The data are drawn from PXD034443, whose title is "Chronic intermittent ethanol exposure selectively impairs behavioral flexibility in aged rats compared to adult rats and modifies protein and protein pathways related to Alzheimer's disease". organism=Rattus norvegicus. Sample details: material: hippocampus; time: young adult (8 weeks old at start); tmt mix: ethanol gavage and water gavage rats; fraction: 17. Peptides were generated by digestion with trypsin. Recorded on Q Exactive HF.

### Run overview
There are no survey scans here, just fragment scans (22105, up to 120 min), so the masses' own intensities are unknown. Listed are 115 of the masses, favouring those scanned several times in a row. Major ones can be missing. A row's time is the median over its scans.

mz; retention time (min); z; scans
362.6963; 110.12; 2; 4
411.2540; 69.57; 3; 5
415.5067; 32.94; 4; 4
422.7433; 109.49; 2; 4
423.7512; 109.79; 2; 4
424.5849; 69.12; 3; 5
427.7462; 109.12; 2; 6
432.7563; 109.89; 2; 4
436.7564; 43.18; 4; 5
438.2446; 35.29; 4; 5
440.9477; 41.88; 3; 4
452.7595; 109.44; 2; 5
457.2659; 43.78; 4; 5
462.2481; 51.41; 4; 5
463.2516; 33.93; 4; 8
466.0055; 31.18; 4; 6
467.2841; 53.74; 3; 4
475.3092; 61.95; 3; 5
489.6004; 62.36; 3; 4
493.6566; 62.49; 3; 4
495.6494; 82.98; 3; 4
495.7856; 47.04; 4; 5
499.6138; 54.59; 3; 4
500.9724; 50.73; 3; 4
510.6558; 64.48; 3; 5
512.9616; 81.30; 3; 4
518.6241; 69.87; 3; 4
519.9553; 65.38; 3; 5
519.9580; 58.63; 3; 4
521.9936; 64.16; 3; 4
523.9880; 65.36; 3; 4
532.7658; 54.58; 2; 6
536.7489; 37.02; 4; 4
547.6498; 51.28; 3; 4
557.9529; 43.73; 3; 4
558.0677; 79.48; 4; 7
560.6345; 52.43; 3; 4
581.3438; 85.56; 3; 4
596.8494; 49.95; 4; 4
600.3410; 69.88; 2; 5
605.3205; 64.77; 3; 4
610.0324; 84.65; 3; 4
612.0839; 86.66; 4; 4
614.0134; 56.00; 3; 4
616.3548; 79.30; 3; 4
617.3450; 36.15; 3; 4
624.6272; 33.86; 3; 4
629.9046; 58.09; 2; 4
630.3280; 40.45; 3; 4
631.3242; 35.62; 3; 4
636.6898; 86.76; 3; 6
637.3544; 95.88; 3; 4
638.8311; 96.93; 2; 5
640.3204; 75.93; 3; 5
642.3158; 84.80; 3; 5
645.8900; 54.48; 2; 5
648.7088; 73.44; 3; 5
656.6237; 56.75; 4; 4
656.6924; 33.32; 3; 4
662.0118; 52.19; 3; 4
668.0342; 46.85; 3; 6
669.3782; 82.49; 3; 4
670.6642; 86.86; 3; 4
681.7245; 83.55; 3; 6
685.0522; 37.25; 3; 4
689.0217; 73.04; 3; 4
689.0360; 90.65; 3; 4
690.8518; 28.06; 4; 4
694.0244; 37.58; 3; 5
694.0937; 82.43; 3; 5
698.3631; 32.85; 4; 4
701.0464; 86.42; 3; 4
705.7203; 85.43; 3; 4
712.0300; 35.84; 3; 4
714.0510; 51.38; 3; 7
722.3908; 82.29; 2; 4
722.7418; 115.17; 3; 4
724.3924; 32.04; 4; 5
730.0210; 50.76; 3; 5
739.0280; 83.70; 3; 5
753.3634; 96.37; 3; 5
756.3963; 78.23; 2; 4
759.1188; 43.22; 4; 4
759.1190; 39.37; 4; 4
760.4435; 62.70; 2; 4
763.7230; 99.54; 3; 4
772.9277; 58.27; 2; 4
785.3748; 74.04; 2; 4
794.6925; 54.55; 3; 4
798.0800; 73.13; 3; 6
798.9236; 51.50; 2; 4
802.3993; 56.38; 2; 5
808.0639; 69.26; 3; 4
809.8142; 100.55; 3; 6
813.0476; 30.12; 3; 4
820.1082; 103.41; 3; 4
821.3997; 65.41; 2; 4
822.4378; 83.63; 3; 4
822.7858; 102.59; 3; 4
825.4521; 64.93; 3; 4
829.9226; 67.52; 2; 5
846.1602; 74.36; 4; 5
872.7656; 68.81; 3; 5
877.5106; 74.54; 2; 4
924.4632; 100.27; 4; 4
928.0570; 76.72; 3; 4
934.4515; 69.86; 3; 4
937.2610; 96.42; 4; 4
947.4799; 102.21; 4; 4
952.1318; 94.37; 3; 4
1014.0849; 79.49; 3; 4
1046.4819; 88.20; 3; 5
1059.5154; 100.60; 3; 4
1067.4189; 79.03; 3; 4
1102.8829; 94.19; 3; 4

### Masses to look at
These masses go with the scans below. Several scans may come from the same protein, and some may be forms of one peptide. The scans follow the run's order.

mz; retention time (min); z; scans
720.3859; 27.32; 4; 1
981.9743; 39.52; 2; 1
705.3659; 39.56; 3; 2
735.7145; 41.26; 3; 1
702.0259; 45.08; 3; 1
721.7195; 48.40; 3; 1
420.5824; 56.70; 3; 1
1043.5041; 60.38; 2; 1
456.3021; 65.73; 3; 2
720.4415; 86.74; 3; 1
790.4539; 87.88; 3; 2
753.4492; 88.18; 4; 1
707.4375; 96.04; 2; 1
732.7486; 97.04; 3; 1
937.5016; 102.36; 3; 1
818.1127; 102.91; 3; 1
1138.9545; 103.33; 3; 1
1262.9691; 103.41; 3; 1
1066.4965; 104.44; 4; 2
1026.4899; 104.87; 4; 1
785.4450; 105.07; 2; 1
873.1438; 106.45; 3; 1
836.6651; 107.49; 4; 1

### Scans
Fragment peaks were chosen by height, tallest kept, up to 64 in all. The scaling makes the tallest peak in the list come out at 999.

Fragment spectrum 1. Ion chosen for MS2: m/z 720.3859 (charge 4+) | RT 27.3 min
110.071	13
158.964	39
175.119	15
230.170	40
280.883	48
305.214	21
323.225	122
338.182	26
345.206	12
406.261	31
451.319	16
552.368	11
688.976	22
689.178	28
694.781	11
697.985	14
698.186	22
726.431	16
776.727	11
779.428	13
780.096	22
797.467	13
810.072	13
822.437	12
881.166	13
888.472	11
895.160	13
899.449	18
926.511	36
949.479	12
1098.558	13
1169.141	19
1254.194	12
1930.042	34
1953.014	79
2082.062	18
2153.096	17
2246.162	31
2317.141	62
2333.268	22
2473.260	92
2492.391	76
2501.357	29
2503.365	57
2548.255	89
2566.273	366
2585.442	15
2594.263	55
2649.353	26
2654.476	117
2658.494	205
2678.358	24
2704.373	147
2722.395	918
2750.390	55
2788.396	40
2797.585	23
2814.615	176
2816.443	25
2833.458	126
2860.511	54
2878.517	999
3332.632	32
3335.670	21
Fragment ions:
mz,ion
451.319,y1 +K[+304.2071]
552.368,y2 +T
726.431,y4 +SS
797.467,y5 +A
926.511,y6 +E
1098.558,y8 +GD
1930.042,y12
2473.260,y17
406.261,b1 +[+304.2071]-T
949.479,b6
1953.014,b12
2082.062,b13 +E
2153.096,b14 +A
810.072,b17^3 +SST
2878.517,prec
305.214,cleaved tag
Likeliest peptide: [+304.2071]-TPESTENRK[+304.2071]EGDEASSTK[+304.2071]
Estimated confidence: 90%
From: Proline-rich coiled-coil 2C (Prrc2c, A0ABK0LXS5)

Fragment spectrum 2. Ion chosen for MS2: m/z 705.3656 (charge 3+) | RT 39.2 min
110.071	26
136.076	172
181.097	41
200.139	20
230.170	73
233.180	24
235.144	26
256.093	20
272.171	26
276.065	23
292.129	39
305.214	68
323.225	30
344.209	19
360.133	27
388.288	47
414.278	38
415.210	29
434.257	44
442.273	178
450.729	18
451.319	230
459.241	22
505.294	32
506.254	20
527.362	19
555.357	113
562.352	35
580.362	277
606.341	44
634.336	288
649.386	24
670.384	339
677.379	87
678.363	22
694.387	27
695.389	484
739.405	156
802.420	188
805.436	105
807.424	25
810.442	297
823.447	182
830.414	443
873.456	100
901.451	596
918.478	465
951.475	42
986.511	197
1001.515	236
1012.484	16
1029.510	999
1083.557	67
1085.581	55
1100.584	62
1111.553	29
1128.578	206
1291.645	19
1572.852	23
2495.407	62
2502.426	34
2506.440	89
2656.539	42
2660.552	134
Fragment ions:
mz,ion
451.319,y1 +K[+304.2071]
580.362,y2 +E
695.389,y3 +N[+0.9840]
823.447,y4 +Q
986.511,y5 +Y
1085.581,y6 +V
442.273,b1 +[+304.2071]-H
555.357,b2 +I
670.384,b3 +D
830.414,b4 +C[+57.0215]
901.451,b5 +A
1029.510,b6 +Q
1128.578,b7 +V
1291.645,b8 +Y
562.352,y2-H2O
677.379,y3-H2O
678.363,y3-NH3
805.436,y4-H2O
1012.484,b6-NH3
506.254,b6-H2O^2
1111.553,b7-NH3
414.278,a1
527.362,a2
802.420,a4
873.456,a5
1001.515,a6
1100.584,a7
276.065,int(DC[+57.0215])
292.129,int(YQ)
360.133,int(C[+57.0215]AQ)
110.071,immonium H
136.076,immonium Y
305.214,cleaved tag
Likeliest peptide: [+304.2071]-HIDC[+57.0215]AQVYQN[+0.9840]EK[+304.2071]
Estimated confidence: 99%
From: Aldo-keto reductase family 1 member B1 (Akr1b1, P07943)

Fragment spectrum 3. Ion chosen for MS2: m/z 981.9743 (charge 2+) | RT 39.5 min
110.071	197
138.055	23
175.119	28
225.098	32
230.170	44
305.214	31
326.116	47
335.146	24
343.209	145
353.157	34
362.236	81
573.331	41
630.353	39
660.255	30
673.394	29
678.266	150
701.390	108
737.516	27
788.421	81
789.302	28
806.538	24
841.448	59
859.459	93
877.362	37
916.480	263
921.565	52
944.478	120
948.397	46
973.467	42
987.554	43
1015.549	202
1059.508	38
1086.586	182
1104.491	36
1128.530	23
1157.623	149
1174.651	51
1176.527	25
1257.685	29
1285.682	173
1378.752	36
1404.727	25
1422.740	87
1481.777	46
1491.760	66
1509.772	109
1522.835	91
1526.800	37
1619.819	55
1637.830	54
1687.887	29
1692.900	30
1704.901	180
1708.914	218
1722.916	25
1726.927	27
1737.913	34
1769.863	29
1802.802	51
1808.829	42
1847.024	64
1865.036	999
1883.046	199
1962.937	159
Fragment ions:
mz,ion
326.116,y2 +C[+57.0215]F
678.266,y5 +HSQ
877.362,y7 +AQ
948.397,y8 +A
1104.491,y10 +GV
362.236,b1 +[+304.2071]-G
573.331,b3 +PN
630.353,b4 +G
701.390,b5 +A
788.421,b6 +S
859.459,b7 +A
916.480,b8 +G
1015.549,b9 +V
1086.586,b10 +A
1157.623,b11 +A
1285.682,b12 +Q
1422.740,b13 +H
1509.772,b14 +S
1637.830,b15 +Q
660.255,y5-H2O
789.302,y6-NH3
841.448,b7-H2O
1404.727,b13-H2O
1491.760,b14-H2O
1619.819,b15-H2O
673.394,a5
987.554,a9
1257.685,a12
1481.777,a14
973.467,prec-NH3^2
1962.937,prec
225.098,int(HS)
335.146,int(QHS-H2O)
353.157,int(QHS)
110.071,immonium H
305.214,cleaved tag
Likeliest peptide: [+304.2071]-GPNGASAGVAAQHSQC[+57.0215]F
Estimated confidence: 99%
From: Pyruvate dehydrogenase E1 component subunit beta, mitochondrial (Pdhb, P49432)

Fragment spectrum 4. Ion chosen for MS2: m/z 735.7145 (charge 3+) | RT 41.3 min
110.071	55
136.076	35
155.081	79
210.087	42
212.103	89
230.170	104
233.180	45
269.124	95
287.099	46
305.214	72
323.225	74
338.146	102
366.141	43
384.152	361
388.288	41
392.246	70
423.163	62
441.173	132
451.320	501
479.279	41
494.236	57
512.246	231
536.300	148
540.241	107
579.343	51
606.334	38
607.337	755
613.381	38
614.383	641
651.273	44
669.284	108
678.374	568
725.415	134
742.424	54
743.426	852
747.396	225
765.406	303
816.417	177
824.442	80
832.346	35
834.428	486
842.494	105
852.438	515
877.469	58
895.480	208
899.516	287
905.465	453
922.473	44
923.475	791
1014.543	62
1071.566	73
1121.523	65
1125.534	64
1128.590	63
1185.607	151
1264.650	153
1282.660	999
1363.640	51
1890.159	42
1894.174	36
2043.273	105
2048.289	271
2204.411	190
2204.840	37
Fragment ions:
mz,ion
451.320,y1 +K[+304.2071]
614.383,y2 +Y
743.426,y3 +E
842.494,y4 +V
899.516,y5 +G
1014.543,y6 +D
1071.566,y7 +G
1128.590,y8 +G
1185.607,y9 +G
1282.660,y10 +P
392.246,b1 +[+304.2071]-S
479.279,b2 +S
536.300,b3 +G
607.337,b4 +A
678.374,b5 +A
765.406,b6 +S
852.438,b7 +S
923.475,b8 +A
1363.640,b14
725.415,y3-H2O
1264.650,y10-H2O
747.396,b6-H2O
834.428,b7-H2O
905.465,b8-H2O
579.343,a4
824.442,a7
895.480,a8
155.081,int(PG)
212.103,int(PGG)
269.124,int(PGGG)
287.099,int(GGGD)
384.152,int(PGGGD)
441.173,int(PGGGDG)
136.076,immonium Y
305.214,cleaved tag
Likeliest peptide: [+304.2071]-SSGAASSAPGGGDGVEYK[+304.2071]
Estimated confidence: 99%
From: RNA-binding protein 15 (Rbm15, M0R3Z8)

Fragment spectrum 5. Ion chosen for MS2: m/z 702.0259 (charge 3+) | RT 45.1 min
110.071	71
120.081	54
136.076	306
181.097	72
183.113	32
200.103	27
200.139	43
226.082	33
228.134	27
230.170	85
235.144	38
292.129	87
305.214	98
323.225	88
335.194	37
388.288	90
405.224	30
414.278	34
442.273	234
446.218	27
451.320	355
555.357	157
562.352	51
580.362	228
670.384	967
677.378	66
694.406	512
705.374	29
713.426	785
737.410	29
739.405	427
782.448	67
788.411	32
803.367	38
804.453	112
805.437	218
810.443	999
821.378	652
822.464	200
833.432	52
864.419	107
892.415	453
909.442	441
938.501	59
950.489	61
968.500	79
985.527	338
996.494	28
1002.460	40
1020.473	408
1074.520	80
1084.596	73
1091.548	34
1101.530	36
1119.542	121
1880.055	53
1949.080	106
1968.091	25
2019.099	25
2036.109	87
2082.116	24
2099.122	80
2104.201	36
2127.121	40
Compared with scan 2, this peptide measures about 10.02 Da lighter. Shared peaks include that scan's b1, b2, b3, y1 and y2.
Fragment ions:
mz,ion
451.320,y1 +K[+304.2071]
580.362,y2 +E
694.406,y3 +N
822.464,y4 +Q
985.527,y5 +Y
1084.596,y6 +V
442.273,b1 +[+304.2071]-H
555.357,b2 +I
670.384,b3 +D
821.378,b4 +C[+47.9847]
892.415,b5 +A
1020.473,b6 +Q
1119.542,b7 +V
562.352,y2-H2O
677.378,y3-NH3
804.453,y4-H2O
805.437,y4-NH3
968.500,y5-NH3
803.367,b4-H2O
1002.460,b6-H2O
1101.530,b7-H2O
414.278,a1
864.419,a5
1091.548,a7
200.103,int(AQ)
200.139,int(QV-CO)
228.134,int(QV)
292.129,int(YQ)
110.071,immonium H
136.076,immonium Y
305.214,cleaved tag
Likeliest peptide: [+304.2071]-HIDC[+47.9847]AQVYQNEK[+304.2071]
Estimated confidence: 90%
From: Aldo-keto reductase family 1 member B1 (Akr1b1, P07943)

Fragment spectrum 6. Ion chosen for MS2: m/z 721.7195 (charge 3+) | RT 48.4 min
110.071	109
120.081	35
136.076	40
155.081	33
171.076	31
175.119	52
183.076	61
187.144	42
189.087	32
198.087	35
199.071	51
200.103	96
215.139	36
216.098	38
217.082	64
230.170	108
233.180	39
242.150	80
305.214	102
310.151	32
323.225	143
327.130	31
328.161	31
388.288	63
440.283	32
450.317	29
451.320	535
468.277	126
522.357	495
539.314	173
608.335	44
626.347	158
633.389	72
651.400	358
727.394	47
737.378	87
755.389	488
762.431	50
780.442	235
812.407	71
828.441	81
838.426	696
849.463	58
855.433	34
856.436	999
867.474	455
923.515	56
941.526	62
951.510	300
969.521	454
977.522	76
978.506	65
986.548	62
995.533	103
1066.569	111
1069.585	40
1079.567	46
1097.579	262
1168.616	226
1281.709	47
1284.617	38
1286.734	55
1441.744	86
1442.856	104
Fragment ions:
mz,ion
451.320,y1 +K[+304.2071]
522.357,y2 +A
651.400,y3 +E
780.442,y4 +E
867.474,y5 +S
995.533,y6 +Q
1066.569,y7 +A
468.277,b1 +[+304.2071]-Y
539.314,b2 +A
626.347,b3 +S
755.389,b4 +E
856.436,b5 +T
969.521,b6 +L
1097.579,b7 +Q
1168.616,b8 +A
633.389,y3-H2O
762.431,y4-H2O
849.463,y5-H2O
977.522,y6-H2O
978.506,y6-NH3
608.335,b3-H2O
737.378,b4-H2O
838.426,b5-H2O
951.510,b6-H2O
1079.567,b7-H2O
440.283,a1
727.394,a4
828.441,a5
941.526,a6
1069.585,a7
187.144,int(TL-CO)
189.087,int(SE-CO)
198.087,int(QS-H2O)
199.071,int(SE-H2O)
200.103,int(QA)
215.139,int(TL)
216.098,int(QS)
217.082,int(SE)
242.150,int(LQ)
328.161,int(QAQ)
136.076,immonium Y
305.214,cleaved tag
Likeliest peptide: [+304.2071]-YASETLQAQSEEAK[+304.2071]
Estimated confidence: 99%
From: Pre-mRNA-splicing factor ISY1 homolog (Isy1, Q6AYB3)

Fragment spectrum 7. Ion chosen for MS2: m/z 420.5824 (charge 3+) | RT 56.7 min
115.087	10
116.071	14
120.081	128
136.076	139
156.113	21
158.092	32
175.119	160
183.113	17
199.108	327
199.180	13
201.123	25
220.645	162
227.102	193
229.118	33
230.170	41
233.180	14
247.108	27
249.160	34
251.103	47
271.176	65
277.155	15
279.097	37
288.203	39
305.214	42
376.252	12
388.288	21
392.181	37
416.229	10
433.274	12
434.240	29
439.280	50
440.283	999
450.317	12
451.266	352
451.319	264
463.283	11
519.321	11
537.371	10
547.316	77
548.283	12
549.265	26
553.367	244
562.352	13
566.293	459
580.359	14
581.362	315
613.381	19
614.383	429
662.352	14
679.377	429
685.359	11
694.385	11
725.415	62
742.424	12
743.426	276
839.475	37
Fragment ions:
mz,ion
175.119,y1 +R
288.203,y2 +L
451.266,y3 +Y
566.293,y4 +D
679.377,y5 +L
581.362,b2 +[+304.2071]-YI
158.092,y1-NH3
271.176,y2-NH3
434.240,y3-NH3
548.283,y4-H2O
549.265,y4-NH3
662.352,y5-NH3
440.283,a1
553.367,a2
201.123,int(LD-CO)
229.118,int(LD)
249.160,int(YL-CO)
251.103,int(DY-CO)
277.155,int(YL)
279.097,int(DY)
392.181,int(LDY)
136.076,immonium Y
305.214,cleaved tag
Likeliest peptide: [+304.2071]-YILDYLR
Estimated confidence: 99%
From: Potassium channel tetramerization domain containing 12 (Kctd12, A0A8I5Y7I2)

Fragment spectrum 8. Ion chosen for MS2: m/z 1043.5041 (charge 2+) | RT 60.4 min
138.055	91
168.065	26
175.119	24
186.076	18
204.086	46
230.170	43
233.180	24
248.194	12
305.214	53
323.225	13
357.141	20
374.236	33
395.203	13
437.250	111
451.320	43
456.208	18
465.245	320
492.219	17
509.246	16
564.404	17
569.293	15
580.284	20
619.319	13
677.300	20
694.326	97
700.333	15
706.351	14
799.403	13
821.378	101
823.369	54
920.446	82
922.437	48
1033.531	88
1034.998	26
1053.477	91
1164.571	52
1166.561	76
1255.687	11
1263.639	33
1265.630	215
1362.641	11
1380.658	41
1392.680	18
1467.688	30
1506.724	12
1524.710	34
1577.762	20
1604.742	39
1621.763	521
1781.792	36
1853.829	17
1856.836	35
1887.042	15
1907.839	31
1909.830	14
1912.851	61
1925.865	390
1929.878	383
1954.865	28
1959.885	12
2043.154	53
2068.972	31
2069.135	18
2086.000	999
Fragment ions:
mz,ion
175.119,y1 +R
395.203,y3 +YG
509.246,y4 +N
580.284,y5 +A
694.326,y6 +N
823.369,y7 +E
922.437,y8 +V
1053.477,y9 +M
1166.561,y10 +I
1265.630,y11 +V
1380.658,y12 +D
1467.688,y13 +S
1524.710,y14 +G
1621.763,y15 +P
465.245,b1 +[+304.2071]-C[+57.0215]
619.319,b3 +PG
706.351,b4 +S
821.378,b5 +D
920.446,b6 +V
1033.531,b7 +I
1164.571,b8 +M
1263.639,b9 +V
1392.680,b10 +E
1506.724,b11 +N
1577.762,b12 +A
492.219,y4-NH3
677.300,y6-NH3
1362.641,y12-H2O
1604.742,y15-NH3
437.250,a1
1034.998,prec-NH3^2
2086.000,prec
357.141,int(PGSD)
456.208,int(PGSDV)
569.293,int(PGSDVI)
305.214,cleaved tag
Likeliest peptide: [+304.2071]-C[+57.0215]PGSDVIMVENANYGR
Estimated confidence: 99%
From: Adhesion G protein-coupled receptor L1 (Adgrl1, O88917)

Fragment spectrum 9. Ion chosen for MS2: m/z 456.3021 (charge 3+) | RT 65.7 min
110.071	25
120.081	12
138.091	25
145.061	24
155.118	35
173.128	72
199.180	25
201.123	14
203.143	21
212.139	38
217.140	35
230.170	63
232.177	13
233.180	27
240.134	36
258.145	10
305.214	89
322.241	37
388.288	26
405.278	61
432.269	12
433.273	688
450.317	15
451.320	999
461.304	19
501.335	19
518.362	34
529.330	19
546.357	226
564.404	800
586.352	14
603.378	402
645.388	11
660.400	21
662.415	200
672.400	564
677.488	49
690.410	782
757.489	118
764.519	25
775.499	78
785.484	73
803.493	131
Fragment ions:
mz,ion
451.320,y1 +K[+304.2071]
564.404,y2 +L
677.488,y3 +I
764.519,y4 +S
433.273,b1 +[+304.2071]-Q
546.357,b2 +L
603.378,b3 +G
690.410,b4 +S
803.493,b5 +I
529.330,b2-NH3
586.352,b3-NH3
672.400,b4-H2O
785.484,b5-H2O
405.278,a1
518.362,a2
662.415,a4
775.499,a5
145.061,int(GS)
173.128,int(SI-CO)
201.123,int(SI)
240.134,int(LGS-H2O)
258.145,int(LGS)
305.214,cleaved tag
Likeliest peptide: [+304.2071]-QLGSILK[+304.2071]
Estimated confidence: 99%
From: Exportin-1 (Xpo1, Q80U96)

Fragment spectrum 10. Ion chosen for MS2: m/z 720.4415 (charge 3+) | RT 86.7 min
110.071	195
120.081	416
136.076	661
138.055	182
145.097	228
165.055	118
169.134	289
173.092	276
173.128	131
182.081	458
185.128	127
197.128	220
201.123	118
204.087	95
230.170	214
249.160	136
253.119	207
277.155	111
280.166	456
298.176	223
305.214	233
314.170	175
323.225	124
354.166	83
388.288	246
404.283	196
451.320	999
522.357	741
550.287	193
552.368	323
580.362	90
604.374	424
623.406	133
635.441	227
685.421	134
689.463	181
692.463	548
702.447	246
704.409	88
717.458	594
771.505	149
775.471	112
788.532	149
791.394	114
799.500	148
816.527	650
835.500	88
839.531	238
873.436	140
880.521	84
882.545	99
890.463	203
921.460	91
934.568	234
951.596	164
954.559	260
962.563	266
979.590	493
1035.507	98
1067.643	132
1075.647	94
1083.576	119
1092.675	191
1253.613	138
Fragment ions:
mz,ion
451.320,y1 +K[+304.2071]
522.357,y2 +A
635.441,y3 +L
692.463,y4 +G
839.531,y5 +F
954.559,y6 +D
1067.643,y7 +I
835.500,y12^2
604.374,b3 +K[+304.2071]GN
717.458,b4 +L
816.527,b5 +V
979.590,b6 +Y
1092.675,b7 +I
799.500,b5-NH3
962.563,b6-NH3
1075.647,b7-NH3
689.463,a4
788.532,a5
951.596,a6
185.128,int(LA)
249.160,int(YI-CO)
277.155,int(YI)
120.081,immonium F
136.076,immonium Y
305.214,cleaved tag
Likeliest peptide: K[+304.2071]GNLVYIIDFGLAK[+304.2071]
Estimated confidence: 95%
From: Casein kinase I isoform delta (Csnk1d, Q06486)

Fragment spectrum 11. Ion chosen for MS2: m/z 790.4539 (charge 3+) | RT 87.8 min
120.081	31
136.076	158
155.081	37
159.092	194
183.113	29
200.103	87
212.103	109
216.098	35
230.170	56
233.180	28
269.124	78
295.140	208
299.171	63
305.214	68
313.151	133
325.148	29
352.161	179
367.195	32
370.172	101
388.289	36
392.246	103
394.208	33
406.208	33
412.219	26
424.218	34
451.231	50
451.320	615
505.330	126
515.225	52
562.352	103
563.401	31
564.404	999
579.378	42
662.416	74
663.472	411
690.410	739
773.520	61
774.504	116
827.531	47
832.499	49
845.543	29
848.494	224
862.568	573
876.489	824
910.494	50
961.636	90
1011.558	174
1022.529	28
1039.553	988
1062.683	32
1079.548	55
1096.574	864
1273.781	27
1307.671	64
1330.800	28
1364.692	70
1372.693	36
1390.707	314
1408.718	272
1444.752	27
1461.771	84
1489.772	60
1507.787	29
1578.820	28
Fragment ions:
mz,ion
451.320,y1 +K[+304.2071]
564.404,y2 +L
663.472,y3 +V
862.568,y5 +AQ
961.636,y6 +V
1062.683,y7 +T
1273.781,y9 +PN
1330.800,y10 +G
392.246,b1 +[+304.2071]-S
505.330,b2 +I
562.352,b3 +G
690.410,b4 +Q
876.489,b5 +W
1039.553,b6 +Y
1096.574,b7 +G
1307.671,b9 +PN
1408.718,b10 +T
1507.787,b11 +V
1578.820,b12 +A
773.520,y4-H2O
774.504,y4-NH3
845.543,y5-NH3
1022.529,b6-NH3
1079.548,b7-NH3
1390.707,b10-H2O
1489.772,b11-H2O
662.416,a4
848.494,a5
1011.558,a6
155.081,int(GP)
200.103,int(AQ)
212.103,int(PN)
216.098,int(NT)
269.124,int(GPN)
295.140,int(PNT-H2O)
299.171,int(IGQ)
313.151,int(PNT)
370.172,int(GPNT)
412.219,int(PNTV)
136.076,immonium Y
159.092,immonium W
305.214,cleaved tag
Likeliest peptide: [+304.2071]-SIGQWYGPNTVAQVLK[+304.2071]
Estimated confidence: 99%
From: Cysteine protease ATG4B (Atg4b, A0A0G2QC33)

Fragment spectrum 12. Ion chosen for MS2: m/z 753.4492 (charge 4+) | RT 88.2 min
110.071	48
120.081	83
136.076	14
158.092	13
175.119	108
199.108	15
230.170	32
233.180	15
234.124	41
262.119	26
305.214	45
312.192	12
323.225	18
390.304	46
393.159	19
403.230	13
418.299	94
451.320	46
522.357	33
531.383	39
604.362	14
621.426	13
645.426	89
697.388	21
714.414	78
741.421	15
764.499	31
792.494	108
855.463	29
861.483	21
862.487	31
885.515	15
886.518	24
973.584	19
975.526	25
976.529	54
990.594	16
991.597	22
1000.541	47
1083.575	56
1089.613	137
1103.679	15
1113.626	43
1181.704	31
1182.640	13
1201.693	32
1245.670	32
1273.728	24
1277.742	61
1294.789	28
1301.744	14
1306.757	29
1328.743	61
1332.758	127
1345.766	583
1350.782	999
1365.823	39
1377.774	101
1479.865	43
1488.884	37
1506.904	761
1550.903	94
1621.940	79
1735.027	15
Fragment ions:
mz,ion
451.320,y1 +K[+304.2071]
522.357,y2 +A
621.426,y3 +V
1181.704,b5
1294.789,b6 +I
1365.823,b7 +A
1479.865,b8 +N
1550.903,b9 +A
1621.940,b10 +A
1735.027,b11 +L
305.214,cleaved tag
Likeliest peptide: [+304.2071]-SK[+304.2071]LEDIANAALAANAVTQVAK[+304.2071]
Estimated confidence: 90%
From: Sec1 family domain-containing protein 1 (Scfd1, Q62991)

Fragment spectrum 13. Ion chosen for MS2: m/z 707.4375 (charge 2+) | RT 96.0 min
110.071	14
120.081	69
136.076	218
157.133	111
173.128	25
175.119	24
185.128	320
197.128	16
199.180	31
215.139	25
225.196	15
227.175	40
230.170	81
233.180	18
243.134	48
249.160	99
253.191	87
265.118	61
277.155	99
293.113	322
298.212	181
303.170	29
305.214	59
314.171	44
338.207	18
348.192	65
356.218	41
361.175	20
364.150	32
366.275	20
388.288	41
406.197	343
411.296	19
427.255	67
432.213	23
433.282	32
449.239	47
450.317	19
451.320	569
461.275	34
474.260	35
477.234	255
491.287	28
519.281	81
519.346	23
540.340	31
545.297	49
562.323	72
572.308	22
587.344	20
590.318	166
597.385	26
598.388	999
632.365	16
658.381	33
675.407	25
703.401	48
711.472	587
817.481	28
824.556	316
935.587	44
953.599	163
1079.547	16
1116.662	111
Fragment ions:
mz,ion
451.320,y1 +K[+304.2071]
598.388,y2 +F
711.472,y3 +L
824.556,y4 +L
953.599,y5 +E
1116.662,y6 +Y
185.128,b2 +IA
298.212,b3 +I
461.275,b4 +Y
590.318,b5 +E
703.401,b6 +L
935.587,y5-H2O
572.308,b5-H2O
157.133,a2
433.282,a4
562.323,a5
675.407,a6
199.180,int(LL-CO)
215.139,int(EL-CO)
227.175,int(LL)
243.134,int(EL)
249.160,int(IY-CO)
265.118,int(YE-CO)
277.155,int(IY)
293.113,int(YE)
338.207,int(ELL-H2O)
348.192,int(AIY)
356.218,int(ELL)
406.197,int(IYE)
477.234,int(AIYE)
519.281,int(IYEL)
120.081,immonium F
136.076,immonium Y
305.214,cleaved tag
Likeliest peptide: IAIYELLFK[+304.2071]
Estimated confidence: 99%
From: Small ribosomal subunit protein eS10 (Rps10, P63326)

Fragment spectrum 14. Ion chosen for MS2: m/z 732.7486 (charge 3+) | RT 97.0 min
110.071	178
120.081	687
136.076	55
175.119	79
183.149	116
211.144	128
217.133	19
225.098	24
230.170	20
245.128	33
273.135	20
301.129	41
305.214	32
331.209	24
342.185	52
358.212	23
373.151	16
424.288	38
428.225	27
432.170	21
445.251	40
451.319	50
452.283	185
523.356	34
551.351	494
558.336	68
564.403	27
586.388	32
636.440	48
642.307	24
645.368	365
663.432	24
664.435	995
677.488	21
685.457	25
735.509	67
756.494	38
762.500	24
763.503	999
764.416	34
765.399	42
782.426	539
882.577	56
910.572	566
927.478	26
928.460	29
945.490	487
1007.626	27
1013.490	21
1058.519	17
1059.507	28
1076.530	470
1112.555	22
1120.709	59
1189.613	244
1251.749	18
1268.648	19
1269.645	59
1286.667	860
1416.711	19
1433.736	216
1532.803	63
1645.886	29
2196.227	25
Fragment ions:
mz,ion
175.119,y1 +R
331.209,y3 +GV
445.251,y4 +N
558.336,y5 +L
645.368,y6 +S
782.426,y7 +H
945.490,y8 +Y
1076.530,y9 +M
1189.613,y10 +L
1286.667,y11 +P
1433.736,y12 +F
1532.803,y13 +V
1645.886,y14 +L
452.283,b1 +[+304.2071]-F
551.351,b2 +V
664.435,b3 +L
763.503,b4 +V
910.572,b5 +F
1007.626,b6 +P
1120.709,b7 +L
1251.749,b8 +M
428.225,y4-NH3
764.416,y7-H2O
765.399,y7-NH3
927.478,y8-H2O
928.460,y8-NH3
1058.519,y9-H2O
1059.507,y9-NH3
1268.648,y11-H2O
1269.645,y11-NH3
1416.711,y12-NH3
424.288,a1
523.356,a2
636.440,a3
735.509,a4
882.577,a5
2196.227,prec
183.149,int(PL-CO)
211.144,int(PL)
217.133,int(FP-CO)
225.098,int(HS)
245.128,int(FP)
273.135,int(YH-CO)
301.129,int(YH)
342.185,int(PLM)
358.212,int(FPL)
432.170,int(MYH)
642.307,int(PLMYH)
110.071,immonium H
120.081,immonium F
136.076,immonium Y
305.214,cleaved tag
Likeliest peptide: [+304.2071]-FVLVFPLMYHSLNGVR
Estimated confidence: 99%
From: Succinate dehydrogenase cytochrome b560 subunit, mitochondrial (Sdhc, F7FI92)

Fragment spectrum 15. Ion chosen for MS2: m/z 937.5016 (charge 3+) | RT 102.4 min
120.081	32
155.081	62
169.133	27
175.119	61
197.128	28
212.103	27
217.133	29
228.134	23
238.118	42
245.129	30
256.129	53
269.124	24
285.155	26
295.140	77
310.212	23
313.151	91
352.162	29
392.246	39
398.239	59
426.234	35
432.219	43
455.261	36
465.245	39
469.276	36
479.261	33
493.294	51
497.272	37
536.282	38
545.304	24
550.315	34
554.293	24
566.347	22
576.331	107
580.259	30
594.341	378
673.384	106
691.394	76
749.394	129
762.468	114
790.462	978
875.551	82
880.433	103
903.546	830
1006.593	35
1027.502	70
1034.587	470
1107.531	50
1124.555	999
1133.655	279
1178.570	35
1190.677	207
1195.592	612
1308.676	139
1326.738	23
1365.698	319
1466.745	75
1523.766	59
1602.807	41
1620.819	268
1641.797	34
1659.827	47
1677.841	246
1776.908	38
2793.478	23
Fragment ions:
mz,ion
175.119,y1 +R
432.219,y3 +QE
545.304,y4 +I
749.394,y6 +GF
880.433,y7 +M
1027.502,y8 +F
1124.555,y9 +P
1195.592,y10 +A
1308.676,y11 +I
1365.698,y12 +G
1466.745,y13 +T
1523.766,y14 +G
1620.819,y15 +P
1677.841,y16 +G
1776.908,y17 +V
392.246,b1 +[+304.2071]-S
493.294,b2 +T
594.341,b3 +T
691.394,b4 +P
790.462,b5 +V
903.546,b6 +I
1034.587,b7 +M
1133.655,b8 +V
1190.677,b9 +G
1107.531,y9-NH3
1178.570,y10-NH3
1602.807,y15-H2O
1659.827,y16-H2O
576.331,b3-H2O
673.384,b4-H2O
1326.738,b11-H2O
566.347,a3
762.468,a5
875.551,a6
1006.593,a7
155.081,int(GP)
169.133,int(PV-CO)
197.128,int(PV)
212.103,int(GPG)
217.133,int(PF-CO)
238.118,int(PGT-H2O)
245.129,int(PF)
256.129,int(PGT)
310.212,int(PVI)
313.151,int(GPGT)
426.234,int(PGTGI)
497.272,int(PGTGIA)
580.259,int(PFMGF)
120.081,immonium F
Likeliest peptide: [+304.2071]-STTPVIMVGPGTGIAPFMGFIQER
Estimated confidence: 99%
From: NADPH--cytochrome P450 reductase (Por, P00388)

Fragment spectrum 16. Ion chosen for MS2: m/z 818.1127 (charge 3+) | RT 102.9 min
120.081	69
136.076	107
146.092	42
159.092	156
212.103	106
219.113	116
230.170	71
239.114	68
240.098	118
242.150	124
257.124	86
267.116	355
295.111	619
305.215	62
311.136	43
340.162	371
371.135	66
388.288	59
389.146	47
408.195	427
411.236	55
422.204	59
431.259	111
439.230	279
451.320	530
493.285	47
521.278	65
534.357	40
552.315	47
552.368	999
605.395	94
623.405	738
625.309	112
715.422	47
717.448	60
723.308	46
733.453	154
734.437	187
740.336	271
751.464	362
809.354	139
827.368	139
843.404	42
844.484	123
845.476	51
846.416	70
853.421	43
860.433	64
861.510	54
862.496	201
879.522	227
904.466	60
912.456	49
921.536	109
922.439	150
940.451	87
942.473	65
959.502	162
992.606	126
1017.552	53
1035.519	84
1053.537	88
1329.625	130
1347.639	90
Fragment ions:
mz,ion
451.320,y1 +K[+304.2071]
552.368,y2 +T
623.405,y3 +A
751.464,y4 +Q
879.522,y5 +Q
992.606,y6 +I
295.111,b2 +YM
408.195,b3 +L
521.278,b4 +L
860.433,b7 +PNQ
959.502,b8 +V
1347.639,b11 +WDS
534.357,y2-H2O
605.395,y3-H2O
733.453,y4-H2O
734.437,y4-NH3
861.510,y5-H2O
862.496,y5-NH3
431.259,y5-H2O^2
843.404,b7-NH3
942.473,b8-NH3
1329.625,b11-H2O
267.116,a2
493.285,a4
212.103,int(PN)
242.150,int(IQ)
257.124,int(QQ)
340.162,int(PNQ)
371.135,int(WDS-H2O)
389.146,int(WDS)
439.230,int(PNQV)
625.309,int(PNQVW)
740.336,int(PNQVWD)
136.076,immonium Y
159.092,immonium W
305.215,cleaved tag
Likeliest peptide: YMLLPNQVWDSIIQQATK[+304.2071]
Estimated confidence: 99%
From: Exportin-1 (Xpo1, Q80U96)

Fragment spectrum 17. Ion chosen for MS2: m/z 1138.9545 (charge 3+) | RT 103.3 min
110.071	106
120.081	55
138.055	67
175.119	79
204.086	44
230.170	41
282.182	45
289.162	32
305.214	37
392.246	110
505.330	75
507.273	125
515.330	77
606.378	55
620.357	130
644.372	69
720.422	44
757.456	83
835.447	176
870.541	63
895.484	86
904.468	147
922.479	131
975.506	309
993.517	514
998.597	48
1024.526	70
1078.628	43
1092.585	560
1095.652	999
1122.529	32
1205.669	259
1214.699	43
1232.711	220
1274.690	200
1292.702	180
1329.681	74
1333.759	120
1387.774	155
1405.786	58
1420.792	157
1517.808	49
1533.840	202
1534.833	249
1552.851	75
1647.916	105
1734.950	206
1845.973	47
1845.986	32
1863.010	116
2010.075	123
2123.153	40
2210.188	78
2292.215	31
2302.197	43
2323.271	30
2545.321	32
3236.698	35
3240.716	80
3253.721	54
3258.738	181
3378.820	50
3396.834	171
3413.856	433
Fragment ions:
mz,ion
175.119,y1 +R
289.162,y2 +N
515.330,y4 +LL
644.372,y5 +E
757.456,y6 +L
870.541,y7 +L
998.597,y8 +Q
1095.652,y9 +P
1232.711,y10 +H
1333.759,y11 +T
1420.792,y12 +S
1534.833,y13 +N
1647.916,y14 +I
1734.950,y15 +S
1863.010,y16 +Q
2010.075,y17 +F
2123.153,y18 +L
2210.188,y19 +S
2323.271,y20 +L
392.246,b1 +[+304.2071]-S
505.330,b2 +I
606.378,b3 +T
720.422,b4 +N
835.447,b5 +D
922.479,b6 +S
993.517,b7 +A
1092.585,b8 +V
1205.669,b9 +L
1292.702,b10 +S
1405.786,b11 +L
1552.851,b12 +F
2545.321,b21
3240.716,b27
1078.628,y9-NH3
1214.699,y10-H2O
1517.808,y13-NH3
1845.986,y16-NH3
904.468,b6-H2O
975.506,b7-H2O
1274.690,b10-H2O
1387.774,b11-H2O
2302.197,b19-H2O
110.071,immonium H
120.081,immonium F
305.214,cleaved tag
Likeliest peptide: [+304.2071]-SITNDSAVLSLFQSINSTHPQLLELLNR
Estimated confidence: 99%
From: Hepatocyte growth factor-regulated tyrosine kinase substrate (Hgs, Q9JJ50)

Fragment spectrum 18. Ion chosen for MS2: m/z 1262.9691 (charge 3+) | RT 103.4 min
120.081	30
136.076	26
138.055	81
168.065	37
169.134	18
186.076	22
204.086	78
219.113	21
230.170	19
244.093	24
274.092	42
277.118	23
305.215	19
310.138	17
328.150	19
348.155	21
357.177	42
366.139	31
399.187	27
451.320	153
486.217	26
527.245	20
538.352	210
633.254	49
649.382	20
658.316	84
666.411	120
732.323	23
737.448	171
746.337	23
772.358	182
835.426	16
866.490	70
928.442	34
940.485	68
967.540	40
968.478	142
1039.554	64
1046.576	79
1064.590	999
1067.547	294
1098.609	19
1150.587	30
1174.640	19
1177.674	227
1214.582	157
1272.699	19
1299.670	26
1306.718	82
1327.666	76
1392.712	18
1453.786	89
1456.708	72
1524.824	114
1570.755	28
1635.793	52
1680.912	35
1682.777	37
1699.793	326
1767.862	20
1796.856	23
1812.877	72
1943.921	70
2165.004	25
Fragment ions:
mz,ion
451.320,y1 +K[+304.2071]
538.352,y2 +S
666.411,y3 +Q
737.448,y4 +A
866.490,y5 +E
967.540,y6 +T
1064.590,y7 +P
1177.674,y8 +L
1306.718,y9 +E
1453.786,y10 +F
1524.824,y11 +A
1680.912,y13 +GV
658.316,b6
772.358,b7 +N
968.478,b9 +PV
1067.547,b10 +V
1214.582,b11 +M[+15.9949]
1327.666,b12 +L
1456.708,b13 +E
1570.755,b14 +N
1699.793,b15 +E
1812.877,b16 +L
1943.921,b17 +M
649.382,y3-NH3
1046.576,y7-H2O
1150.587,b11-CH4SO
1392.712,b13-CH4SO
1635.793,b15-CH4SO
1682.777,b15-NH3
940.485,a9
1039.554,a10
1299.670,a12
219.113,int(AF)
244.093,int(EN)
277.118,int(FE)
310.138,int(PTE-H2O)
328.150,int(PTE)
348.155,int(AFE)
357.177,int(LEN)
399.187,int(PTEA)
486.217,int(LENE)
527.245,int(PTEAQ)
120.081,immonium F
136.076,immonium Y
305.215,cleaved tag
Likeliest peptide: SAIRDDNPVVM[+15.9949]LENELMYGVAFELPTEAQSK[+304.2071]
Estimated confidence: 99%
From: Pyruvate dehydrogenase E1 component subunit beta, mitochondrial (Pdhb, P49432)

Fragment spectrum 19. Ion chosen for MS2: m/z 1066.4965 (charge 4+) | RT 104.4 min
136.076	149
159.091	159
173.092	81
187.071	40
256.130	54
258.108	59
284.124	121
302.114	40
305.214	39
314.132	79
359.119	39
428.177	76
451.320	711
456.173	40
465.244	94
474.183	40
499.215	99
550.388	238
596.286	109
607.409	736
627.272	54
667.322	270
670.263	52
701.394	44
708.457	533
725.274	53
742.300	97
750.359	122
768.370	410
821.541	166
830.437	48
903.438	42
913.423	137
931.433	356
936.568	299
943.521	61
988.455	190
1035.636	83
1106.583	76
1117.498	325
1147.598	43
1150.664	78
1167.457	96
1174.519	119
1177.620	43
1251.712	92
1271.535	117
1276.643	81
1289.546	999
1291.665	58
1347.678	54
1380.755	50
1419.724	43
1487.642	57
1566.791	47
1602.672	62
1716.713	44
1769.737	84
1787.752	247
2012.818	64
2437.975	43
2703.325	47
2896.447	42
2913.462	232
Fragment ions:
mz,ion
451.320,y1 +K[+304.2071]
550.388,y2 +V
607.409,y3 +G
708.457,y4 +T
821.541,y5 +L
936.568,y6 +D
1035.636,y7 +V
1150.664,y8 +D
1251.712,y9 +T
1380.755,y10 +E
465.244,b1 +[+304.2071]-C[+57.0215]
596.286,b2 +M
667.322,b3 +A
768.370,b4 +T
931.433,b5 +Y
988.455,b6 +G
1117.498,b7 +E
1174.519,b8 +G
1289.546,b9 +D
1487.642,b11 +PT
1602.672,b12 +D
1716.713,b13 +N
1787.752,b14 +A
750.359,b4-H2O
913.423,b5-H2O
1271.535,b9-H2O
1769.737,b14-H2O
2012.818,b16-H2O
2437.975,b19-H2O
903.438,a5
173.092,int(AT)
187.071,int(GE)
258.108,int(QE)
302.114,int(DW)
314.132,int(DPT)
359.119,int(GEGD)
428.177,int(PTDN)
474.183,int(QETD)
499.215,int(PTDNA)
627.272,int(PTDNAQ)
136.076,immonium Y
159.091,immonium W
305.214,cleaved tag
Likeliest peptide: [+304.2071]-C[+57.0215]MATYGEGDPTDNAQDFYDWLQETDVDLTGVK[+304.2071]
Estimated confidence: 99%
From: NADPH--cytochrome P450 reductase (Por, P00388)

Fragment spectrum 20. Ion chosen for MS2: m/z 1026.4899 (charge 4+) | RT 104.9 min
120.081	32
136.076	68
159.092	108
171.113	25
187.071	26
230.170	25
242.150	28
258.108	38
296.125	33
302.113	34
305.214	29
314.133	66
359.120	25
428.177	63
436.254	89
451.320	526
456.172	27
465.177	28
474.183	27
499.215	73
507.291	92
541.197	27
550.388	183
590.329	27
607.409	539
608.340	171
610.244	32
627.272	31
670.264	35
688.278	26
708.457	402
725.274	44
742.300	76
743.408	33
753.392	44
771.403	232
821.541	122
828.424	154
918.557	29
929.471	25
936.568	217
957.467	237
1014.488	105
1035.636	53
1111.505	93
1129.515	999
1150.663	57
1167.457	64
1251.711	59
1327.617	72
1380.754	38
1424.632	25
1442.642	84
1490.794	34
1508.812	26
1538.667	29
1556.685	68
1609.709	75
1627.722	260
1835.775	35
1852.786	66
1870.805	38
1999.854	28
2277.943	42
Relative to scan 19, the neutral mass is about 160.03 Da lighter. Shared peaks include scan 19's y3, y4, y5, y6, y7, y8, y9 and y10. Shifted by that mass: that scan's b2 to 436.254 (b1 here), b3 to 507.291 (b2 here), b4 to 608.340 (b3 here), b5 to 771.403 (b4 here), b6 to 828.424 (b5 here).
Fragment ions:
mz,ion
451.320,y1 +K[+304.2071]
550.388,y2 +V
607.409,y3 +G
708.457,y4 +T
821.541,y5 +L
936.568,y6 +D
1035.636,y7 +V
1150.663,y8 +D
1251.711,y9 +T
1380.754,y10 +E
1508.812,y11 +Q
436.254,b1 +[+304.2071]-M
507.291,b2 +A
608.340,b3 +T
771.403,b4 +Y
828.424,b5 +G
957.467,b6 +E
1014.488,b7 +G
1129.515,b8 +D
1327.617,b10 +PT
1442.642,b11 +D
1556.685,b12 +N
1627.722,b13 +A
1870.805,b15 +QD
918.557,y6-H2O
1490.794,y11-H2O
590.329,b3-H2O
753.392,b4-H2O
1111.505,b8-H2O
1424.632,b11-H2O
1538.667,b12-H2O
1609.709,b13-H2O
1852.786,b15-H2O
1999.854,b16-H2O
2277.943,b18-H2O
743.408,a4
929.471,a6
187.071,int(GE)
242.150,int(LQ)
258.108,int(QE)
296.125,int(DPT-H2O)
302.113,int(DW)
314.133,int(DPT)
359.120,int(GEGD)
428.177,int(PTDN)
465.177,int(YDW)
474.183,int(QETD)
499.215,int(PTDNA)
627.272,int(PTDNAQ)
120.081,immonium F
136.076,immonium Y
159.092,immonium W
305.214,cleaved tag
Likeliest peptide: [+304.2071]-MATYGEGDPTDNAQDFYDWLQETDVDLTGVK[+304.2071]
Estimated confidence: 99%
From: NADPH--cytochrome P450 reductase (Por, P00388)

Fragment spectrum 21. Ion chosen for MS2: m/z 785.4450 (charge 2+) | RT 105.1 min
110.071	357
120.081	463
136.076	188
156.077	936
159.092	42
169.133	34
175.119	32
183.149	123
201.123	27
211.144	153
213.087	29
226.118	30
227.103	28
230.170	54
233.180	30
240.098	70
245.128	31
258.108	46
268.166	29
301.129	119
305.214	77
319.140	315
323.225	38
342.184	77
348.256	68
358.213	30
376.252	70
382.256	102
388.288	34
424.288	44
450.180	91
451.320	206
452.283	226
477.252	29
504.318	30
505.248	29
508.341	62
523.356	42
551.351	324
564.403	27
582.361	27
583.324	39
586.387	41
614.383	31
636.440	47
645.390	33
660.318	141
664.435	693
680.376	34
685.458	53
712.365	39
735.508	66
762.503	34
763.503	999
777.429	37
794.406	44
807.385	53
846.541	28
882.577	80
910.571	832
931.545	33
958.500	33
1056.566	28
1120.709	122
Against scan 14, this peptide measures about 626.35 Da lighter. The peaks in common include scan 14's b1, b2, b3, b4, b5 and b7. Moved by the same mass: scan 14's y7 to 156.077 (y1 here), y8 to 319.140 (y2 here), y9 to 450.180 (y3 here), y11 to 660.318 (y5 here), y12 to 807.385 (y6 here).
Fragment ions:
mz,ion
156.077,y1 +H
319.140,y2 +Y
450.180,y3 +M
660.318,y5 +PL
807.385,y6 +F
452.283,b1 +[+304.2071]-F
551.351,b2 +V
664.435,b3 +L
763.503,b4 +V
910.571,b5 +F
1120.709,b7 +PL
301.129,y2-H2O
424.288,a1
523.356,a2
636.440,a3
735.508,a4
882.577,a5
183.149,int(PL-CO)
211.144,int(PL)
245.128,int(FP)
342.184,int(PLM)
358.213,int(FPL)
505.248,int(PLMY)
110.071,immonium H
120.081,immonium F
136.076,immonium Y
305.214,cleaved tag
Likeliest peptide: [+304.2071]-FVLVFPLMYH
Estimated confidence: 99%
From: Succinate dehydrogenase cytochrome b560 subunit, mitochondrial (Sdhc, F7FI92)

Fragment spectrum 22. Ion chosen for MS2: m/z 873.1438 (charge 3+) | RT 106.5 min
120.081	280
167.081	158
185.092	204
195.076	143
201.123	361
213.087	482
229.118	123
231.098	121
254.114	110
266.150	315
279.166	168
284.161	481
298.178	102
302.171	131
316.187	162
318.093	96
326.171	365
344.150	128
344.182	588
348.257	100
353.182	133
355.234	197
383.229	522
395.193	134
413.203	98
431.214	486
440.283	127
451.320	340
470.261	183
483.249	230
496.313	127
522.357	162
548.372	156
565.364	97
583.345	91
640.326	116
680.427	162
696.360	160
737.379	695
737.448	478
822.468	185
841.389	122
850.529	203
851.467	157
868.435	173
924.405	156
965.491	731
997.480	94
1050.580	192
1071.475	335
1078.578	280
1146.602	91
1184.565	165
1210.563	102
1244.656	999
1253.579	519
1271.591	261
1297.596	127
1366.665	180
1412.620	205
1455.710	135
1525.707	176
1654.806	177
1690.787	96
Fragment ions:
mz,ion
451.320,y1 +K[+304.2071]
522.357,y2 +A
680.427,y4 +GT
737.448,y5 +G
850.529,y6 +L
924.405,b9
1071.475,b10 +F
1184.565,b11 +I
1271.591,b12 +S
1455.710,b14 +IA
1654.806,b16 +QA
1253.579,b12-H2O
1366.665,b13-H2O
355.234,int(AILG)
120.081,immonium F
Likeliest peptide: DGADIHSDLFISIAQAILGGTAK[+304.2071]
Estimated confidence: 99%
From: DnaJ homolog subfamily A member 3, mitochondrial (Dnaja3, A6K4R9)

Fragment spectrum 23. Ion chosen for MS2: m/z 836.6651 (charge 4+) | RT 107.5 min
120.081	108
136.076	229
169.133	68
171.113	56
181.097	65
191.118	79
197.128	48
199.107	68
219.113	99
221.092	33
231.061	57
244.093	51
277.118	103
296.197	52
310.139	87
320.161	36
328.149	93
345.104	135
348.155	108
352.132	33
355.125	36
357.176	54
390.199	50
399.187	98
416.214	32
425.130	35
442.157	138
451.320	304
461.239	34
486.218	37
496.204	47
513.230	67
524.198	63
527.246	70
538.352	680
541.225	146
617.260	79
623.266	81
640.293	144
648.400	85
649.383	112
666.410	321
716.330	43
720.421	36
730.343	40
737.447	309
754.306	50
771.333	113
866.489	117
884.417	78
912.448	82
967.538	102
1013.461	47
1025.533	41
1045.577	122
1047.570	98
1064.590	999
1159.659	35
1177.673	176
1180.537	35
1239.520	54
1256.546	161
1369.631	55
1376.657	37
Relative to scan 18, this peptide measures about 443.25 Da lighter. Shared peaks include that scan's y1, y2, y3, y4, y5, y6, y7 and y8. Moved by the same mass: scan 18's b11 to 771.333 (b7 here), b12 to 884.417 (b8 here), b13 to 1013.461 (b9 here), b15 to 1256.546 (b11 here), b16 to 1369.631 (b12 here).
Fragment ions:
mz,ion
451.320,y1 +K[+304.2071]
538.352,y2 +S
666.410,y3 +Q
737.447,y4 +A
866.489,y5 +E
967.538,y6 +T
1064.590,y7 +P
1177.673,y8 +L
231.061,b2 +DD
345.104,b3 +N
442.157,b4 +P
541.225,b5 +V
640.293,b6 +V
771.333,b7 +M
884.417,b8 +L
1013.461,b9 +E
1256.546,b11 +NE
1369.631,b12 +L
648.400,y3-H2O
649.383,y3-NH3
720.421,y4-NH3
1047.570,y7-NH3
1159.659,y8-H2O
425.130,b4-NH3
524.198,b5-NH3
623.266,b6-NH3
754.306,b7-NH3
1239.520,b11-NH3
513.230,a5
169.133,int(PV-CO)
171.113,int(VA)
181.097,int(PT-H2O)
191.118,int(AF-CO)
197.128,int(PV)
199.107,int(PT)
219.113,int(AF)
221.092,int(YG)
244.093,int(EN)
277.118,int(FE)
296.197,int(PVV)
310.139,int(PTE-H2O)
320.161,int(YGV)
328.149,int(PTE)
348.155,int(AFE)
352.132,int(MYG)
357.176,int(LEN)
390.199,int(FEL)
399.187,int(PTEA)
461.239,int(AFEL)
486.218,int(LENE)
527.246,int(PTEAQ)
120.081,immonium F
136.076,immonium Y
Likeliest peptide: DDNPVVMLENELMYGVAFELPTEAQSK[+304.2071]
Estimated confidence: 99%
From: Pyruvate dehydrogenase E1 component subunit beta, mitochondrial (Pdhb, P49432)

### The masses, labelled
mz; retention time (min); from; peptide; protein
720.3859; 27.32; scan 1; [+304.2071]-TPESTENRK[+304.2071]EGDEASSTK[+304.2071]; Prrc2c
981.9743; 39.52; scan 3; [+304.2071]-GPNGASAGVAAQHSQC[+57.0215]F; Pdhb
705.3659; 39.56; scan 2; [+304.2071]-HIDC[+57.0215]AQVYQN[+0.9840]EK[+304.2071]; Akr1b1
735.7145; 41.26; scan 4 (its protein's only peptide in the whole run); [+304.2071]-SSGAASSAPGGGDGVEYK[+304.2071]; Rbm15 (rests on one peptide)
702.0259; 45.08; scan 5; [+304.2071]-HIDC[+47.9847]AQVYQNEK[+304.2071]; Akr1b1
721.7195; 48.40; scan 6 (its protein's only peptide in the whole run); [+304.2071]-YASETLQAQSEEAK[+304.2071]; Isy1 (rests on one peptide)
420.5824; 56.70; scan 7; [+304.2071]-YILDYLR; Kctd12
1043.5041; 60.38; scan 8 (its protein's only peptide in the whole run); [+304.2071]-C[+57.0215]PGSDVIMVENANYGR; Adgrl1 (rests on one peptide)
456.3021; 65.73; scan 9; [+304.2071]-QLGSILK[+304.2071]; Xpo1
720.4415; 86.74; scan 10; K[+304.2071]GNLVYIIDFGLAK[+304.2071]; Csnk1d
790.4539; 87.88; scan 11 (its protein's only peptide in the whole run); [+304.2071]-SIGQWYGPNTVAQVLK[+304.2071]; Atg4b (rests on one peptide)
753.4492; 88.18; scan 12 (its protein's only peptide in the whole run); [+304.2071]-SK[+304.2071]LEDIANAALAANAVTQVAK[+304.2071]; Scfd1 (rests on one peptide)
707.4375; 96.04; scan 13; IAIYELLFK[+304.2071]; Rps10
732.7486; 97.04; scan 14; [+304.2071]-FVLVFPLMYHSLNGVR; Sdhc
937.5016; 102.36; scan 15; [+304.2071]-STTPVIMVGPGTGIAPFMGFIQER; Por
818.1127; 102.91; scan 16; YMLLPNQVWDSIIQQATK[+304.2071]; Xpo1
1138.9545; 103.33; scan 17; [+304.2071]-SITNDSAVLSLFQSINSTHPQLLELLNR; Hgs
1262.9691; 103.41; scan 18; SAIRDDNPVVM[+15.9949]LENELMYGVAFELPTEAQSK[+304.2071]; Pdhb
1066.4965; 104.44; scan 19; [+304.2071]-C[+57.0215]MATYGEGDPTDNAQDFYDWLQETDVDLTGVK[+304.2071]; Por
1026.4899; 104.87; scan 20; [+304.2071]-MATYGEGDPTDNAQDFYDWLQETDVDLTGVK[+304.2071]; Por
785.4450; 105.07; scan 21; [+304.2071]-FVLVFPLMYH; Sdhc
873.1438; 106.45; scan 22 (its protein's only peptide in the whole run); DGADIHSDLFISIAQAILGGTAK[+304.2071]; Dnaja3 (rests on one peptide)
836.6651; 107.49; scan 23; DDNPVVMLENELMYGVAFELPTEAQSK[+304.2071]; Pdhb

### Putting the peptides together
- Scans 3, 18 and 23: 3 peptides of Pyruvate dehydrogenase E1 component subunit beta, mitochondrial (Pdhb, P49432). These scans cover residues 146-162 and 189-219 of its 359 residues.
- Scans 9 and 16: 2 peptides of Exportin-1 (Xpo1, Q80U96). These scans cover residues 657-674 and 687-693 of its 1071 residues.
- Scans 14 and 21: 2 peptides of Succinate dehydrogenase cytochrome b560 subunit, mitochondrial (Sdhc, F7FI92). These scans cover residues 118-133 of its 169 residues.
- Scans 15, 19 and 20: 3 peptides of NADPH--cytochrome P450 reductase (Por, P00388). These scans cover residues 136-167 and 524-547 of its 678 residues.